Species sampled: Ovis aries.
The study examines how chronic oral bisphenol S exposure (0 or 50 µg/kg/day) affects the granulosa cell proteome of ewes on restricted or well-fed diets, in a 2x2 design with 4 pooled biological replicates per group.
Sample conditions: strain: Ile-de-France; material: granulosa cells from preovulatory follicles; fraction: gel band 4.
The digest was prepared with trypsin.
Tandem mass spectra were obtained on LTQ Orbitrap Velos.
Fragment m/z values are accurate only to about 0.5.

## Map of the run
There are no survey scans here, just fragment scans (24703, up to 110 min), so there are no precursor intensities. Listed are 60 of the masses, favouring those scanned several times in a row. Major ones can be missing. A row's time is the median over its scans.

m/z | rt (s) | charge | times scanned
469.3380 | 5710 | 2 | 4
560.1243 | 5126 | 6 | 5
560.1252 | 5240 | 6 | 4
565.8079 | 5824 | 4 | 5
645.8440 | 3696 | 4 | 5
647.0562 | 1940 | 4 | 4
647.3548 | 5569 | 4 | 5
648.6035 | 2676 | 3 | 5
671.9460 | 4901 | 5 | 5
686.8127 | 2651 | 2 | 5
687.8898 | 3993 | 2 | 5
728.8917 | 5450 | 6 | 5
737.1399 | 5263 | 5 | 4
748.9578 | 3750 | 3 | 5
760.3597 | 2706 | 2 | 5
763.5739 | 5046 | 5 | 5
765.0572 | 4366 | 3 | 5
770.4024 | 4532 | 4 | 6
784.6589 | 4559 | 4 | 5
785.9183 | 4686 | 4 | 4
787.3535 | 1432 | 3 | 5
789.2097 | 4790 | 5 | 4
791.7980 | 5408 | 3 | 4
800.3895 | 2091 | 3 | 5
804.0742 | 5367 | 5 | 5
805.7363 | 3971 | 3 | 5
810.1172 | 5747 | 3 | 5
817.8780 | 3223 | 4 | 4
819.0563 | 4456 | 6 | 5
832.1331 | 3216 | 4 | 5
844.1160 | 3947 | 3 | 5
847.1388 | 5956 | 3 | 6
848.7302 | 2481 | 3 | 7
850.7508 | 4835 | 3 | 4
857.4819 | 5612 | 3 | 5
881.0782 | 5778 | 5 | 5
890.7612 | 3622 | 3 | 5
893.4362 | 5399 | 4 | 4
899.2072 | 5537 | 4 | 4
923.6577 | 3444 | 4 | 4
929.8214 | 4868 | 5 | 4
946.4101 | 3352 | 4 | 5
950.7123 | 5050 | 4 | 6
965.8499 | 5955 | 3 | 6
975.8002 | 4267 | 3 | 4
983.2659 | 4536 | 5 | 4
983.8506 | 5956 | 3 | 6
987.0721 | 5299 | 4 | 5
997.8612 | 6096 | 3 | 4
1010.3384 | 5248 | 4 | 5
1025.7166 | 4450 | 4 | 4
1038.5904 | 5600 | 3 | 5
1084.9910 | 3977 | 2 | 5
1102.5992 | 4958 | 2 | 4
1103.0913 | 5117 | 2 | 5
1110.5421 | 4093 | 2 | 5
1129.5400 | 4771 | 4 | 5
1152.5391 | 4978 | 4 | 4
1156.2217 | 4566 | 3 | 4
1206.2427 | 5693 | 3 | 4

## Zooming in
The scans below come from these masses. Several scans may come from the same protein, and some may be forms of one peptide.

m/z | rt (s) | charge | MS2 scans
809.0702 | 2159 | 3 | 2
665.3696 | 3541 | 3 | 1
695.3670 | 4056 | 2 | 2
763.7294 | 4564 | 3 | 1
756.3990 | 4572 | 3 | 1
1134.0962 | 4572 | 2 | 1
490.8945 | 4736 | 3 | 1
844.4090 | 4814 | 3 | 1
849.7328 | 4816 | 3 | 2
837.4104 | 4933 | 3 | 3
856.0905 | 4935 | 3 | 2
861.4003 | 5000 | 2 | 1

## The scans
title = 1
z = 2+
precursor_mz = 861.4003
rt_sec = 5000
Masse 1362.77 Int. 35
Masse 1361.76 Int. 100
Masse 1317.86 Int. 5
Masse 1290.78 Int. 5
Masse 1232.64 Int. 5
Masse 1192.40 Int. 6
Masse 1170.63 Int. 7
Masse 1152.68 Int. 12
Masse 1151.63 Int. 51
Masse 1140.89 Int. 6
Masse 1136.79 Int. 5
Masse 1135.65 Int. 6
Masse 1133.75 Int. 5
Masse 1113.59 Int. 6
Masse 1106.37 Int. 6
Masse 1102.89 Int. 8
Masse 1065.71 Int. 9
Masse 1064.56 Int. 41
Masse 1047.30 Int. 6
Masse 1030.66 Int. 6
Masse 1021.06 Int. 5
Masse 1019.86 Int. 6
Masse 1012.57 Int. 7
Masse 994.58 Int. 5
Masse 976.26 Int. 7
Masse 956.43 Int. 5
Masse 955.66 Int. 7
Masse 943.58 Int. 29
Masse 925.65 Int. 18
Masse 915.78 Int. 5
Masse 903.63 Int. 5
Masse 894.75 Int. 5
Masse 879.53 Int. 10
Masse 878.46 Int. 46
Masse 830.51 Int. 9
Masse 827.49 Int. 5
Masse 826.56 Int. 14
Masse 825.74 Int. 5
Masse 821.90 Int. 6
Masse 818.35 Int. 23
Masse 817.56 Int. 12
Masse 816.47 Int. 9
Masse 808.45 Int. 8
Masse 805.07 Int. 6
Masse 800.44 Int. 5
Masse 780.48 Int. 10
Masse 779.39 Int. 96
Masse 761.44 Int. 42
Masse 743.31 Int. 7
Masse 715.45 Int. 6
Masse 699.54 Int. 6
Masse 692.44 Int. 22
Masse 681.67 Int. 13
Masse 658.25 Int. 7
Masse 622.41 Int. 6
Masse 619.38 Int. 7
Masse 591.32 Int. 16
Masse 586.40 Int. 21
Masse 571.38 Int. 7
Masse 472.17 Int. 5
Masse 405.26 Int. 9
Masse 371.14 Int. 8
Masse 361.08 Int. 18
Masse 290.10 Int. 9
Identified fragments:
mz,ion
290.10,y2+
405.26,y3+
591.32,y4+
692.44,y5+
779.39,y6+
878.46,y7+
1064.56,y8+
1151.63,y9+
1361.76,y11+
681.67,y11++
818.35,y13++
361.08,b3+
571.38,b5+
658.25,b6+
943.58,b8+
1030.66,b9+
826.56,b7-H2O+
925.65,b8-H2O+
1012.57,b9-H2O+
1113.59,b10-H2O+
816.47,a7+
761.44,y12++ or y6-H2O+
780.48,y6+ isotope
879.53,y7+ isotope
1065.71,y8+ isotope
1152.68,y9+ isotope
1362.77,y11+ isotope
Suggested sequence: SLC(cam)PISWVSTWDDR
Probability correct: 99%

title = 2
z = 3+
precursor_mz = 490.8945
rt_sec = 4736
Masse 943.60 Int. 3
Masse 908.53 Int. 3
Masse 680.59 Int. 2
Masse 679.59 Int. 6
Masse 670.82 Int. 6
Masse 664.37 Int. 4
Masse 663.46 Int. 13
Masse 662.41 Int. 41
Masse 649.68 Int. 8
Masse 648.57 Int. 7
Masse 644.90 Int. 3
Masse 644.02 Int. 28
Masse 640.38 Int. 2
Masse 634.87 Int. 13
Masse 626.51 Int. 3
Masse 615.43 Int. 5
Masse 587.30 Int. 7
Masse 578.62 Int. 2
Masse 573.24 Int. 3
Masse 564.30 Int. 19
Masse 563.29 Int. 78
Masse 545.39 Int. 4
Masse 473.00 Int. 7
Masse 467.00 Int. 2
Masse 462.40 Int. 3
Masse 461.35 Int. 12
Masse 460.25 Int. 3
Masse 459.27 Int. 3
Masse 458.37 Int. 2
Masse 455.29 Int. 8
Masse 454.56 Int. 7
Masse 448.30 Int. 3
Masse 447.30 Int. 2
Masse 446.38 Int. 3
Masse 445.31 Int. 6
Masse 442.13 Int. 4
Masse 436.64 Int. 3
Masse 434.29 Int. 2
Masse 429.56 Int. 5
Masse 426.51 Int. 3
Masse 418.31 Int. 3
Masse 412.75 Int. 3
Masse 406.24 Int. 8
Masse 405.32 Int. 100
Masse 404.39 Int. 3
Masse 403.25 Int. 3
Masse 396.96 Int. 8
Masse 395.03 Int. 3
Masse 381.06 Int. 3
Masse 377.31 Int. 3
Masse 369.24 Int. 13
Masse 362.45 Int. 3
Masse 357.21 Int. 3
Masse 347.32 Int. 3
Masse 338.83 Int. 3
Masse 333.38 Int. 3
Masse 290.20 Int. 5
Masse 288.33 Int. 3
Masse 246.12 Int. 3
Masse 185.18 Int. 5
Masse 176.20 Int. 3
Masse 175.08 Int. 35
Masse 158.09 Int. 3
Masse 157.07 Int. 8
Identified fragments:
mz,ion
175.08,y1+
290.20,y2+
563.29,y4+
662.41,y5+
587.30,y9++
644.02,y10++
185.18,b2+
445.31,b4+
405.32,b7++
908.53,b8+
459.27,y3-NH3+
634.87,y10-H2O++
157.07,a2+ or y1-H2O+
564.30,y4+ isotope
663.46,y5+ isotope
Suggested sequence: LALFNPDVSWDR plus a calcium ion in place of two protons (+37.947 Da), site not determined
Probability correct: 90%

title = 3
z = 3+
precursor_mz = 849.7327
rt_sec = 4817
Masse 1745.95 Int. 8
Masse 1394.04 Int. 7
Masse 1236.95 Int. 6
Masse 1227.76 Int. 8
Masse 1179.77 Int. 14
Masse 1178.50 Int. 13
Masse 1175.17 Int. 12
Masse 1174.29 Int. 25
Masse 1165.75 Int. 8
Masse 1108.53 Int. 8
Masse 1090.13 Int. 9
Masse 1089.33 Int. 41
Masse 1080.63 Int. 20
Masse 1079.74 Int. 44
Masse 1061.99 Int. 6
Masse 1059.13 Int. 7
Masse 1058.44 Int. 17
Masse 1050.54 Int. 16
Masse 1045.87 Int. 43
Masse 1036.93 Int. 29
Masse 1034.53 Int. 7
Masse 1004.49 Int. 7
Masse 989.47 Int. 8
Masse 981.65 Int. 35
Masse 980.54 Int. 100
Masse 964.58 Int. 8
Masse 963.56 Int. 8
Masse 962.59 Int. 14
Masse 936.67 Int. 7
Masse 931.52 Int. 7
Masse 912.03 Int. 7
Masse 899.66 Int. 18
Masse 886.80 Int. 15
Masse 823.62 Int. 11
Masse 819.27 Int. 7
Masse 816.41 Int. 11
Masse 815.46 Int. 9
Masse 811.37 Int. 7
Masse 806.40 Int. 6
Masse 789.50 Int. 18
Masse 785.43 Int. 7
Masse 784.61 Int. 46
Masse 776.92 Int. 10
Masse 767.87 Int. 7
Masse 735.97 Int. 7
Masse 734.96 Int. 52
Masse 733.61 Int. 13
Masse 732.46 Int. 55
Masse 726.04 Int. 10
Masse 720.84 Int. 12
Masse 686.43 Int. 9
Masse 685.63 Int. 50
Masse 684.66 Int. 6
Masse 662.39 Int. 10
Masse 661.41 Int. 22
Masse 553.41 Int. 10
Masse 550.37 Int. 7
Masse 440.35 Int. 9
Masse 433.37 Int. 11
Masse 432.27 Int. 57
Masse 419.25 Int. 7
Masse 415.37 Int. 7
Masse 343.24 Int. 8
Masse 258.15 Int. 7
Identified fragments:
mz,ion
432.27,y4+
661.41,y6+
732.46,y7+
980.54,y9+
1079.74,y10+
1045.87,y18++
1089.33,y19++
1174.29,y21++
258.15,b3+
685.63,b12++
734.96,b13++
784.61,b14++
1058.44,b19++
415.37,y4-NH3+
815.46,y8-H2O+
816.41,y8-NH3+
962.59,y9-H2O+
440.35,b5-H2O+
726.04,b13-H2O++
899.66,b16-H2O++
433.37,y4+ isotope
662.39,y6+ isotope
733.61,y7+ isotope
981.65,y9+ isotope
1080.63,y10+ isotope
Suggested sequence: SLGISPFHEYAEVVFTANDSGLR and a calcium ion in place of two protons (+37.947 Da), position not fixed by the fragments
Probability correct: 40%

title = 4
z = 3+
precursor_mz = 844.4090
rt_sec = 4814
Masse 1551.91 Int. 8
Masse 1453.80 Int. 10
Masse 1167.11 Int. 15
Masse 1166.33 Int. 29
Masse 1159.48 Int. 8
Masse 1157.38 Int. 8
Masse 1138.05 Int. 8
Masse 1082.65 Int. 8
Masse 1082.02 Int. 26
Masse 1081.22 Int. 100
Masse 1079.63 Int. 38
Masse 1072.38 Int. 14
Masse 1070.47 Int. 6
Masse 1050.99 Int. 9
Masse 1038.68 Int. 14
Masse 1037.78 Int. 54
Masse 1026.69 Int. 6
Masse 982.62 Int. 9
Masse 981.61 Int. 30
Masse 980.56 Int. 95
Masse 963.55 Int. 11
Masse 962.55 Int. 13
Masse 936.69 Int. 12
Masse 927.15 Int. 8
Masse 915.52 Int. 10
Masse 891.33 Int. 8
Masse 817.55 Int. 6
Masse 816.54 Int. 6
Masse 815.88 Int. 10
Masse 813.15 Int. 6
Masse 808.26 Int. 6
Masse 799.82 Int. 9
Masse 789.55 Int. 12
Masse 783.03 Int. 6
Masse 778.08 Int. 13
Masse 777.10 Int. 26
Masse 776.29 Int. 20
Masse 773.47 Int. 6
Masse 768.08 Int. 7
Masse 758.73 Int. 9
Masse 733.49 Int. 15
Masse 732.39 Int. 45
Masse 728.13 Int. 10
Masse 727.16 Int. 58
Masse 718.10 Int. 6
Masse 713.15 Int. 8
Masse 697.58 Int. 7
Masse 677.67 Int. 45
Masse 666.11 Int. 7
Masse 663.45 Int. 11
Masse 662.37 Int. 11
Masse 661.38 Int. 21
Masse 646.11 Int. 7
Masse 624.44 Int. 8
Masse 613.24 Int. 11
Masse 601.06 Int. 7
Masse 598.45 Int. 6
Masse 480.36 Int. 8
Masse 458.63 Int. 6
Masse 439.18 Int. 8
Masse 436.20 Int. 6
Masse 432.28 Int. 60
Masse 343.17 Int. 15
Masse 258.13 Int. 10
Identified fragments:
mz,ion
432.28,y4+
661.38,y6+
732.39,y7+
980.56,y9+
1079.63,y10+
915.52,y16++
1037.78,y18++
1081.22,y19++
758.73,y20+++
1166.33,y21++
258.13,b3+
613.24,b11++
677.67,b12++
727.16,b13++
1551.91,b14+
776.29,b14++
816.54,y8-NH3+
718.10,b13-H2O++
927.15,b17-H2O++
962.55,y9-H2O+ or a9+
662.37,y6+ isotope
733.49,y7+ isotope
981.61,y9+ isotope
Suggested sequence: SLGISPFHEYAEVVFTANDSGLR and a sodium ion in place of a proton (+21.982 Da), position not fixed by the fragments
Probability correct: 90%

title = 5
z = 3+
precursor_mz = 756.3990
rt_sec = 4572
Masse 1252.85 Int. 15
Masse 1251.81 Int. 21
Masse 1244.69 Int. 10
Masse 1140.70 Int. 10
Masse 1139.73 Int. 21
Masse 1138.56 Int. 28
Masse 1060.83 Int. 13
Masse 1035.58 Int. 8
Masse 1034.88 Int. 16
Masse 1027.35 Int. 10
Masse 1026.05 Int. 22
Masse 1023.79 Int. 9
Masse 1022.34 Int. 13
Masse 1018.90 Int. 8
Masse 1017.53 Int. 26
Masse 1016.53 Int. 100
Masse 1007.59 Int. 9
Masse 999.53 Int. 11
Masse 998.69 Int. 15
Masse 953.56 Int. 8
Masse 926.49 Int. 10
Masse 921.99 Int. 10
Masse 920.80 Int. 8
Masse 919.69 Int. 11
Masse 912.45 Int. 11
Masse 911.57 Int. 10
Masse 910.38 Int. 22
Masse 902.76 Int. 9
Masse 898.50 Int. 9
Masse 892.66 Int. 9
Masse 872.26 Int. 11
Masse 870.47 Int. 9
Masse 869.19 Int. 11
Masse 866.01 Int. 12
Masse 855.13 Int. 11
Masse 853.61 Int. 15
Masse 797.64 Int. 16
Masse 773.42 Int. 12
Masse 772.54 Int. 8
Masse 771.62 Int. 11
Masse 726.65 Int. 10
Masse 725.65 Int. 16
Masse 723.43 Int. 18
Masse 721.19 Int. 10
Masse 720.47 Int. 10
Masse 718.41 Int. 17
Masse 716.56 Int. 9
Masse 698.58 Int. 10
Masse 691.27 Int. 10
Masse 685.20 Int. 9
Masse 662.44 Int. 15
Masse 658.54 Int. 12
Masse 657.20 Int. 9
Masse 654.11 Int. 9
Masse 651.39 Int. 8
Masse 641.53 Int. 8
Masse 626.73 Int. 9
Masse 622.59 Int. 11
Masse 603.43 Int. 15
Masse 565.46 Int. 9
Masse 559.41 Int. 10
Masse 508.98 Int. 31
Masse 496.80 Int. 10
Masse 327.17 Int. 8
Identified fragments:
mz,ion
603.43,y6+
718.41,y7+
1016.53,y10+
508.98,y10++
565.46,y11++
1244.69,y12+
698.58,b8+
797.64,b9+
1023.79,b11+
1138.56,b12+
1251.81,b13+
626.73,b13++
1018.90,y21-H2O++
892.66,b10-H2O+
1017.53,y10+ isotope
1139.73,b12+ isotope
1252.85,b13+ isotope
Suggested sequence: LVGQGATAVLLDLPNSDGEAQAK
Probability correct: 90%

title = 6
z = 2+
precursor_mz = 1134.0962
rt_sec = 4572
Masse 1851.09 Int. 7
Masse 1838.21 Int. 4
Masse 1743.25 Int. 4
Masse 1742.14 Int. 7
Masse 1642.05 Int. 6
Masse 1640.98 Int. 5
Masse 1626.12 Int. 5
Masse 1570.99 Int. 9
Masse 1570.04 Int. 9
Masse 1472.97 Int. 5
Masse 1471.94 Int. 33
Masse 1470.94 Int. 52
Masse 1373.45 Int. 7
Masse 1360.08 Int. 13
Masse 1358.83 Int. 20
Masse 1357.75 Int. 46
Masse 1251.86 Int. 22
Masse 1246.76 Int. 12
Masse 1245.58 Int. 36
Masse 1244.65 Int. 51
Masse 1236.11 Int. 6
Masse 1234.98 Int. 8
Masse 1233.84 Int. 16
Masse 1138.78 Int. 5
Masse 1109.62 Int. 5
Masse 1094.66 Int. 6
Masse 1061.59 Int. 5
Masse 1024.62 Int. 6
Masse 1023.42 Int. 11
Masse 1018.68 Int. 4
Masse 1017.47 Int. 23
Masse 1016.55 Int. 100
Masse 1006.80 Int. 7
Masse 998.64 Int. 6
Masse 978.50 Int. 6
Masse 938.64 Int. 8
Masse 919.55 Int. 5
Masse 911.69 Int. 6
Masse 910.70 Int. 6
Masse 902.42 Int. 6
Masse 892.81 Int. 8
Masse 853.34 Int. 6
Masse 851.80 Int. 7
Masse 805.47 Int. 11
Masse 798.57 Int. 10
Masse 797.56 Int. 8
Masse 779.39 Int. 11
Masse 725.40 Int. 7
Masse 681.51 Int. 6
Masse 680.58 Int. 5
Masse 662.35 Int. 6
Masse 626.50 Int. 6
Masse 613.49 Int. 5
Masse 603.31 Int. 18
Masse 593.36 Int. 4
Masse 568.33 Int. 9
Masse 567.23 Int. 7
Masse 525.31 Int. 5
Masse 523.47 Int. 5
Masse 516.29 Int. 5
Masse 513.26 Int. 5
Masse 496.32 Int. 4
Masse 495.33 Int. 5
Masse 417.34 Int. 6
Same neutral mass as scan 5, in a different charge state and at about the same time. The peaks in common include that scan's b9+, b12+, b13+, y6+, y10+ and y12+.
Identified fragments:
mz,ion
417.34,y4+
603.31,y6+
805.47,y8+
919.55,y9+
1016.55,y10+
1244.65,y12+
1357.75,y13+
1470.94,y14+
1570.04,y15+
1640.98,y16+
1742.14,y17+
797.56,b9+
910.70,b10+
1138.78,b12+
1251.86,b13+
1851.09,b19+
902.42,y9-NH3+
998.64,y10-H2O+
680.58,b8-H2O+
681.51,b8-NH3+
779.39,b9-H2O+
1006.80,b11-NH3+
1233.84,b13-H2O+
1017.47,y10+ isotope
1234.98,b13-H2O+ isotope
1245.58,y12+ isotope
1358.83,y13+ isotope
1471.94,y14+ isotope
1570.99,y15+ isotope
1642.05,y16+ isotope
1743.25,y17+ isotope
Suggested sequence: LVGQGATAVLLDLPNSDGEAQAK
Probability correct: 99%

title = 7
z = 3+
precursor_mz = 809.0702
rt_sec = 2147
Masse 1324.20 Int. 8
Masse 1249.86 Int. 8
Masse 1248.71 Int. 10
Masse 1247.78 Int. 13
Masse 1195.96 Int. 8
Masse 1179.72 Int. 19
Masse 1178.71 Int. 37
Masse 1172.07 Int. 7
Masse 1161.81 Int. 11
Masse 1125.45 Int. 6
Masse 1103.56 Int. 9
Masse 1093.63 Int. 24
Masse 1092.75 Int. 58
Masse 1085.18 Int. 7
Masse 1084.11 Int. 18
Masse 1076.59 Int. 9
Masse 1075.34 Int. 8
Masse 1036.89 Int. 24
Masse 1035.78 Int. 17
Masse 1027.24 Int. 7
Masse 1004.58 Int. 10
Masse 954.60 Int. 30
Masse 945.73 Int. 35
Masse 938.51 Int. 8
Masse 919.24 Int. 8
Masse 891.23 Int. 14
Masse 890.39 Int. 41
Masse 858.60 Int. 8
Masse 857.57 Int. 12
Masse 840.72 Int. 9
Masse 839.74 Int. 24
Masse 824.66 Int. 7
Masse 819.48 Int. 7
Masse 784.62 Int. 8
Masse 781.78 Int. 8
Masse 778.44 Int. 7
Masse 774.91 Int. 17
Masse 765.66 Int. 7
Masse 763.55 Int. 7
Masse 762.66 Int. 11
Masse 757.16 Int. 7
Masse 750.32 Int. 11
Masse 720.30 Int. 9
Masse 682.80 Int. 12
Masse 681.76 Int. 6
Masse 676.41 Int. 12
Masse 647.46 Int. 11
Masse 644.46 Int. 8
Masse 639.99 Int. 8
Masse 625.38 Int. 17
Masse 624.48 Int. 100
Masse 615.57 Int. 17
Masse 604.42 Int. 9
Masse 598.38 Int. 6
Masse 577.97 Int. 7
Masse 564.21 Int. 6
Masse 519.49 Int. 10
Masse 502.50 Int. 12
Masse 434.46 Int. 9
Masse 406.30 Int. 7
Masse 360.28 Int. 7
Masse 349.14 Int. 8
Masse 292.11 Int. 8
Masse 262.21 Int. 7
Identified fragments:
mz,ion
857.57,y7+
1004.58,y8+
1247.78,y10+
624.48,y10++
839.74,y14++
1035.78,y17++
1092.75,y18++
519.49,b4+
647.46,b5+
819.48,b7+
1178.71,b10+
615.57,y10-H2O++
824.66,b14-H2O++
890.39,y15++ or b15++
858.60,y7+ isotope
1179.72,b10+ isotope
1248.71,y10+ isotope
Suggested sequence: IKNYQTAPFDSRFPNQNQTR
Probability correct: 99%

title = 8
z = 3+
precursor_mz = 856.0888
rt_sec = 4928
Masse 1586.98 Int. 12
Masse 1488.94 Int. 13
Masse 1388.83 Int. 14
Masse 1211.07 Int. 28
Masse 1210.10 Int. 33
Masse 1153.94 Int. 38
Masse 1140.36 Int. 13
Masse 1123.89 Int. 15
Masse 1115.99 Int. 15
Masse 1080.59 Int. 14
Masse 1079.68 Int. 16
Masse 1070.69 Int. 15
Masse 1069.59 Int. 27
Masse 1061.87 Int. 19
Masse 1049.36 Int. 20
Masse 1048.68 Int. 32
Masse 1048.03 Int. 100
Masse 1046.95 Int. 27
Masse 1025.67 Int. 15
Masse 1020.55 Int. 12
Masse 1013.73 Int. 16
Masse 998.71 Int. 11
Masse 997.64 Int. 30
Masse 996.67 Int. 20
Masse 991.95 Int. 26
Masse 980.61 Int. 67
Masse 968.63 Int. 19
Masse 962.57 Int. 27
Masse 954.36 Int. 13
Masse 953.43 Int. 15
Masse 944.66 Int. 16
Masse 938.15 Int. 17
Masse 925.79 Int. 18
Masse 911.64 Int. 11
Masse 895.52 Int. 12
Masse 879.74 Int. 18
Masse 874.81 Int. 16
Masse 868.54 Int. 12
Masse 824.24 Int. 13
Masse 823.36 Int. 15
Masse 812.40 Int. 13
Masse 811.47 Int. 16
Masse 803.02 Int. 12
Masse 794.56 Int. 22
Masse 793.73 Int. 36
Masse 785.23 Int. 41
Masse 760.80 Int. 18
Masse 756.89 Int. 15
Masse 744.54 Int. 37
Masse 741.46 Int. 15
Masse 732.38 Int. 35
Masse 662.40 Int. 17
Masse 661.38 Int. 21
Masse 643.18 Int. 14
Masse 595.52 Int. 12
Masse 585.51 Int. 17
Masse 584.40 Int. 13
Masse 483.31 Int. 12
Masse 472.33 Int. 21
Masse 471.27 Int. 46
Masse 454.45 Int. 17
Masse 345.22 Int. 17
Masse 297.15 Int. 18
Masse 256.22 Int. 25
Identified fragments:
mz,ion
345.22,y3+
661.38,y6+
732.38,y7+
980.61,y9+
1079.68,y10+
1025.67,b9+
1388.83,b12+
744.54,b13++
1586.98,b14+
793.73,b14++
953.43,b17++
1140.36,b21++
962.57,y9-H2O+
297.15,b3-H2O+
741.46,b7-H2O+
785.23,b14-H2O++
944.66,b17-H2O++
584.40,a6+
868.54,a8+
1080.59,y10+ isotope
Suggested sequence: (cam)-SLGISPFHEYAEVVFTANDSGLR
Probability correct: 35%

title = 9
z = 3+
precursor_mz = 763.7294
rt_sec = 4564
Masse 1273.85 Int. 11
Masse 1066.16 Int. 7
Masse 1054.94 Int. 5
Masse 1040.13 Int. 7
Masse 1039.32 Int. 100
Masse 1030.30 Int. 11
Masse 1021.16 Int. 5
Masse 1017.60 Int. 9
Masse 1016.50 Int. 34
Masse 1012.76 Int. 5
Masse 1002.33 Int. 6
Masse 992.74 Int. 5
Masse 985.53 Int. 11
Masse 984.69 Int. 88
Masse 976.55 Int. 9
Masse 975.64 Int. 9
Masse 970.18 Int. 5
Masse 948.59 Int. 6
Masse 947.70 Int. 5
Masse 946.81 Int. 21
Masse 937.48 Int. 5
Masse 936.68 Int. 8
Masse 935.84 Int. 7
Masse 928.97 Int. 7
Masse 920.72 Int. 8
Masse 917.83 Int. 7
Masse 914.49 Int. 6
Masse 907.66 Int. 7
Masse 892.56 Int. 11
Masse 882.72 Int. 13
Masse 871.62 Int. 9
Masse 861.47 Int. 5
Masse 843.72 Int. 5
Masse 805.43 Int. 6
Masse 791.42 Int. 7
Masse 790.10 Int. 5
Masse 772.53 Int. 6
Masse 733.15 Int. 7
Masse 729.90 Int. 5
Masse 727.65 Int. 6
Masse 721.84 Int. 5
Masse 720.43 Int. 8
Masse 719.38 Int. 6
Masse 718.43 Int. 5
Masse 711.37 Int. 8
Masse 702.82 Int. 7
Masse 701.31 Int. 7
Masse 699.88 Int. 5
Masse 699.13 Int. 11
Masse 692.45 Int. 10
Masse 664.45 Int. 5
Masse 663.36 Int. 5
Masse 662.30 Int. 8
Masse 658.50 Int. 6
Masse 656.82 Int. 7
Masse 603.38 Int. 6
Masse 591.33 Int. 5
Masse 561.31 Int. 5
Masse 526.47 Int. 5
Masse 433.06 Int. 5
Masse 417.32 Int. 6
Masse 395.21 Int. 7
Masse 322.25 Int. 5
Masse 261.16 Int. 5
Identified fragments:
mz,ion
417.32,y4+
603.38,y6+
718.43,y7+
805.43,y8+
1016.50,y10+
882.72,y17++
946.81,y19++
1039.32,y21++
526.47,b6+
1273.85,b13+
701.31,y7-NH3+
1030.30,y21-H2O++
892.56,b10-H2O+
1017.60,y10+ isotope
Suggested sequence: LVGQGATAVLLDLPNSDGEAQAK plus a sodium ion in place of a proton (+21.982 Da), site not determined
Probability correct: 40%

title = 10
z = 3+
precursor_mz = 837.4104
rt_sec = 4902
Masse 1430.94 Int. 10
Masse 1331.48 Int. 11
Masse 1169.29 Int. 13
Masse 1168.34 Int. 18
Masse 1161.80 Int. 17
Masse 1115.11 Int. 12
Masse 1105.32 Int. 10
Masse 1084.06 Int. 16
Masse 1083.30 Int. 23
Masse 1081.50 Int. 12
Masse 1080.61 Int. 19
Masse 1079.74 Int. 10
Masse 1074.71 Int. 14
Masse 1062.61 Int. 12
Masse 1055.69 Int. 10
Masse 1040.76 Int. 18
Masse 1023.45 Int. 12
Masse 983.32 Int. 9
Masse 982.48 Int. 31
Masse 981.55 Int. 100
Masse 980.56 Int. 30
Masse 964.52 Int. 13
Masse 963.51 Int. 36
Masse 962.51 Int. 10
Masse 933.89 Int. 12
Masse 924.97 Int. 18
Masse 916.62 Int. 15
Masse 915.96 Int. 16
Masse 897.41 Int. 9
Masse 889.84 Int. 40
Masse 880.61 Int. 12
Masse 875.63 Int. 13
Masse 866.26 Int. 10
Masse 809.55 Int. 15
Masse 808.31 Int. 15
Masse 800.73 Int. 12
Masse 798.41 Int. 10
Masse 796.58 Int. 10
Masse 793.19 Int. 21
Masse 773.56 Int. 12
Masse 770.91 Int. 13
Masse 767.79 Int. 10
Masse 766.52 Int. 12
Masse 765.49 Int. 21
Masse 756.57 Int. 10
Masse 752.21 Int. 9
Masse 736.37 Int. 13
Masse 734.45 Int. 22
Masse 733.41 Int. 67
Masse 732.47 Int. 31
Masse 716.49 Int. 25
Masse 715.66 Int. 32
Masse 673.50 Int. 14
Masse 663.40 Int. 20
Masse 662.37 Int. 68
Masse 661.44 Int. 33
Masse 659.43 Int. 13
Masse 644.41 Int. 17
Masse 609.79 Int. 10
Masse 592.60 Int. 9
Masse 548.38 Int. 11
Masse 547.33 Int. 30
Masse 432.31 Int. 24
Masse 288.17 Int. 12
Identified fragments:
mz,ion
288.17,y2+
432.31,y4+
547.33,y5+
662.37,y6+
733.41,y7+
981.55,y9+
1080.61,y10+
770.91,y21+++
715.66,b13++
765.49,b14++
889.84,b16++
924.97,b17++
963.51,y9-H2O+
1062.61,y10-H2O+
756.57,b14-H2O++
880.61,b16-H2O++
915.96,b17-H2O++
1074.71,b20-H2O++
548.38,y5+ isotope
663.40,y6+ isotope
734.45,y7+ isotope
1081.50,y10+ isotope
Suggested sequence: SLGISPFHEYAEVVFTAN(deam)DSGLR
Probability correct: 85%

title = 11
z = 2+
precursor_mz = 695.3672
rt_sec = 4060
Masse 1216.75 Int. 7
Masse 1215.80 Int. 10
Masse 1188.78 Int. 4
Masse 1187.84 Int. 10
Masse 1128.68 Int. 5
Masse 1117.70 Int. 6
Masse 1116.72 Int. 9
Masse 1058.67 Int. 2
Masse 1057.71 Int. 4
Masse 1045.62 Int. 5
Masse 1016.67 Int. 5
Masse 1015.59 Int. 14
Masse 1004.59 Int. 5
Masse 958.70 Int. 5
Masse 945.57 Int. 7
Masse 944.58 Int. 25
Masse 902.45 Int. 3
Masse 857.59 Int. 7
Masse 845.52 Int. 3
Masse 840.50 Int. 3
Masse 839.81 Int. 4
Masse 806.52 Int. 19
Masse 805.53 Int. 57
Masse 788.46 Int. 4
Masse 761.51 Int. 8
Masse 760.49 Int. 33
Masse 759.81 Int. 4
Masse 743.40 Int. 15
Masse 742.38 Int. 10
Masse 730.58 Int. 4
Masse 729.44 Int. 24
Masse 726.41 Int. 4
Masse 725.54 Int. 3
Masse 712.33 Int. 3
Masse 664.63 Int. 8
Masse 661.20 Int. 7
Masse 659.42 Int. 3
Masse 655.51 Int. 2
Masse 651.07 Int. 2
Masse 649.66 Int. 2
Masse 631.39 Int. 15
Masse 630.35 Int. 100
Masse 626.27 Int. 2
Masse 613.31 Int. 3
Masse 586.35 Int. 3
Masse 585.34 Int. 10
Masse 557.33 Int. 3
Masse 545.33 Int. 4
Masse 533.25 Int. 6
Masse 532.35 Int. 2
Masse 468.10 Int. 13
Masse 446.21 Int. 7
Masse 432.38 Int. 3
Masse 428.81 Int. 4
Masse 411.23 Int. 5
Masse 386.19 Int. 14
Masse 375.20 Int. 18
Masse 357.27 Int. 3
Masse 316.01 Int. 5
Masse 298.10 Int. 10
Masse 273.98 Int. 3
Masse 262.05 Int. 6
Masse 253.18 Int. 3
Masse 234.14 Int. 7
Identified fragments:
mz,ion
386.19,y3+
630.35,y5+
729.44,y6+
944.58,y8+
1015.59,y9+
1128.68,y10+
262.05,b2+
375.20,b3+
446.21,b4+
760.49,b7+
1004.59,b9+
1215.80,b11+
613.31,y5-NH3+
712.33,y6-NH3+
357.27,b3-H2O+
742.38,b7-H2O+
743.40,b7-NH3+
234.14,a2+
631.39,y5+ isotope
730.58,y6+ isotope
761.51,b7+ isotope
945.57,y8+ isotope
1016.67,y9+ isotope
1216.75,b11+ isotope
Suggested sequence: NFLASQVPFPNR
Probability correct: 99%

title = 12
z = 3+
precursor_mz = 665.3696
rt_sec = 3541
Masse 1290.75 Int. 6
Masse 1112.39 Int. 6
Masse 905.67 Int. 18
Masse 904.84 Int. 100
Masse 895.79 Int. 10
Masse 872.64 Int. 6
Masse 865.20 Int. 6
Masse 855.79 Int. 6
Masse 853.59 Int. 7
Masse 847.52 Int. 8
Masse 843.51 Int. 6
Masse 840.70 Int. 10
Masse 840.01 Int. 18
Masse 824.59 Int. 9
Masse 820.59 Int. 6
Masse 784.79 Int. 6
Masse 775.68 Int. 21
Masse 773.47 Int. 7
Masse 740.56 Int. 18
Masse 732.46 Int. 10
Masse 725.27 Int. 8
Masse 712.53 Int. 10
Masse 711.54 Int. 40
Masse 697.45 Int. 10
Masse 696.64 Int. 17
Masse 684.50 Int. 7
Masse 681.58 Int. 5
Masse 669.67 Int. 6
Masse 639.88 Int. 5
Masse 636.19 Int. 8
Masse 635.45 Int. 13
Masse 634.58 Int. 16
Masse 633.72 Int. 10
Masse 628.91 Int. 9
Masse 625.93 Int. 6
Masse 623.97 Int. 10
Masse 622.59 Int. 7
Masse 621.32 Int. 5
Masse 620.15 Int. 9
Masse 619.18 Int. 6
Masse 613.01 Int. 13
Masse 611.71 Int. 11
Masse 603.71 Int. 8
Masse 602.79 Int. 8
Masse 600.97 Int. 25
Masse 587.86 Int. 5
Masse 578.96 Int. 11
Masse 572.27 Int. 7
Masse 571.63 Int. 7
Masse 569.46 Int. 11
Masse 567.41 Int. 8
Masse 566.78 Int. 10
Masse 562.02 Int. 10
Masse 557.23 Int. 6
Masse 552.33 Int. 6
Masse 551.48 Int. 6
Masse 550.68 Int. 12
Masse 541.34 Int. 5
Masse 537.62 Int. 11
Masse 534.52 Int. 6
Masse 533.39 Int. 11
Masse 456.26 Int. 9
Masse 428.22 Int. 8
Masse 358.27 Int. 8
Identified fragments:
mz,ion
358.27,y4+
711.54,y7+
824.59,y8+
533.39,y10++
562.02,y11++
611.71,y12++
696.64,y14++
775.68,y16++
840.01,y17++
904.84,y18++
773.47,b8+
456.26,b10-H2O++
712.53,y7+ isotope
Suggested sequence: SVEESAGLVGLKLPQQPGGK
Probability correct: 99%

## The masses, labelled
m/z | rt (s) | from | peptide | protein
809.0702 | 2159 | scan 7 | IKNYQTAPFDSRFPNQNQTR | COX6B1
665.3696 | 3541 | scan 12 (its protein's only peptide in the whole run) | SVEESAGLVGLKLPQQPGGK | FMC1 (rests on one peptide)
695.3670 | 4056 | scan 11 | NFLASQVPFPNR | 3-hydroxyacyl-CoA dehydrogenase type-2 (A0A836CP05)
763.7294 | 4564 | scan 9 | LVGQGATAVLLDLPNSDGEAQAK + a sodium ion in place of a proton (+21.982 Da) (site open) (only a guess) | 3-hydroxyacyl-CoA dehydrogenase type-2 (A0A836CP05), if the peptide is right
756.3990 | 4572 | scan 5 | LVGQGATAVLLDLPNSDGEAQAK | 3-hydroxyacyl-CoA dehydrogenase type-2 (A0A836CP05)
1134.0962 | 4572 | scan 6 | LVGQGATAVLLDLPNSDGEAQAK | 3-hydroxyacyl-CoA dehydrogenase type-2 (A0A836CP05)
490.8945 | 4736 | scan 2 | LALFNPDVSWDR and a calcium ion in place of two protons (+37.947 Da), position not fixed by the fragments | Cytochrome c oxidase subunit NDUFA4 (A0A836AGG5)
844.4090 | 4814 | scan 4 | SLGISPFHEYAEVVFTANDSGLR with a sodium ion in place of a proton (+21.982 Da) (unlocalised) | TTR
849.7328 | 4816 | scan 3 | SLGISPFHEYAEVVFTANDSGLR, carrying a calcium ion in place of two protons (+37.947 Da) at an undetermined site (only a guess) | TTR, if the peptide is right
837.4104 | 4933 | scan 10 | SLGISPFHEYAEVVFTAN(deam)DSGLR | TTR
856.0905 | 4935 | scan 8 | (cam)-SLGISPFHEYAEVVFTANDSGLR (only a guess) | TTR, if the peptide is right
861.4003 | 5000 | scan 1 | SLC(cam)PISWVSTWDDR | COX6B1

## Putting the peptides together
- Scans 1 and 7: 2 peptides of Cytochrome c oxidase subunit 6B1 (COX6B1, A0AC11C2Y2). These scans cover residues 9-28 and 63-76 of its 86 residues.
- Scans 5, 6 and 11: 2 peptides of 3-hydroxyacyl-CoA dehydrogenase type-2 (JEQ12_019946, A0A836CP05). These scans cover residues 4354-4376 and 4539-4550 of its 4585 residues. Scan 9 may belong here too.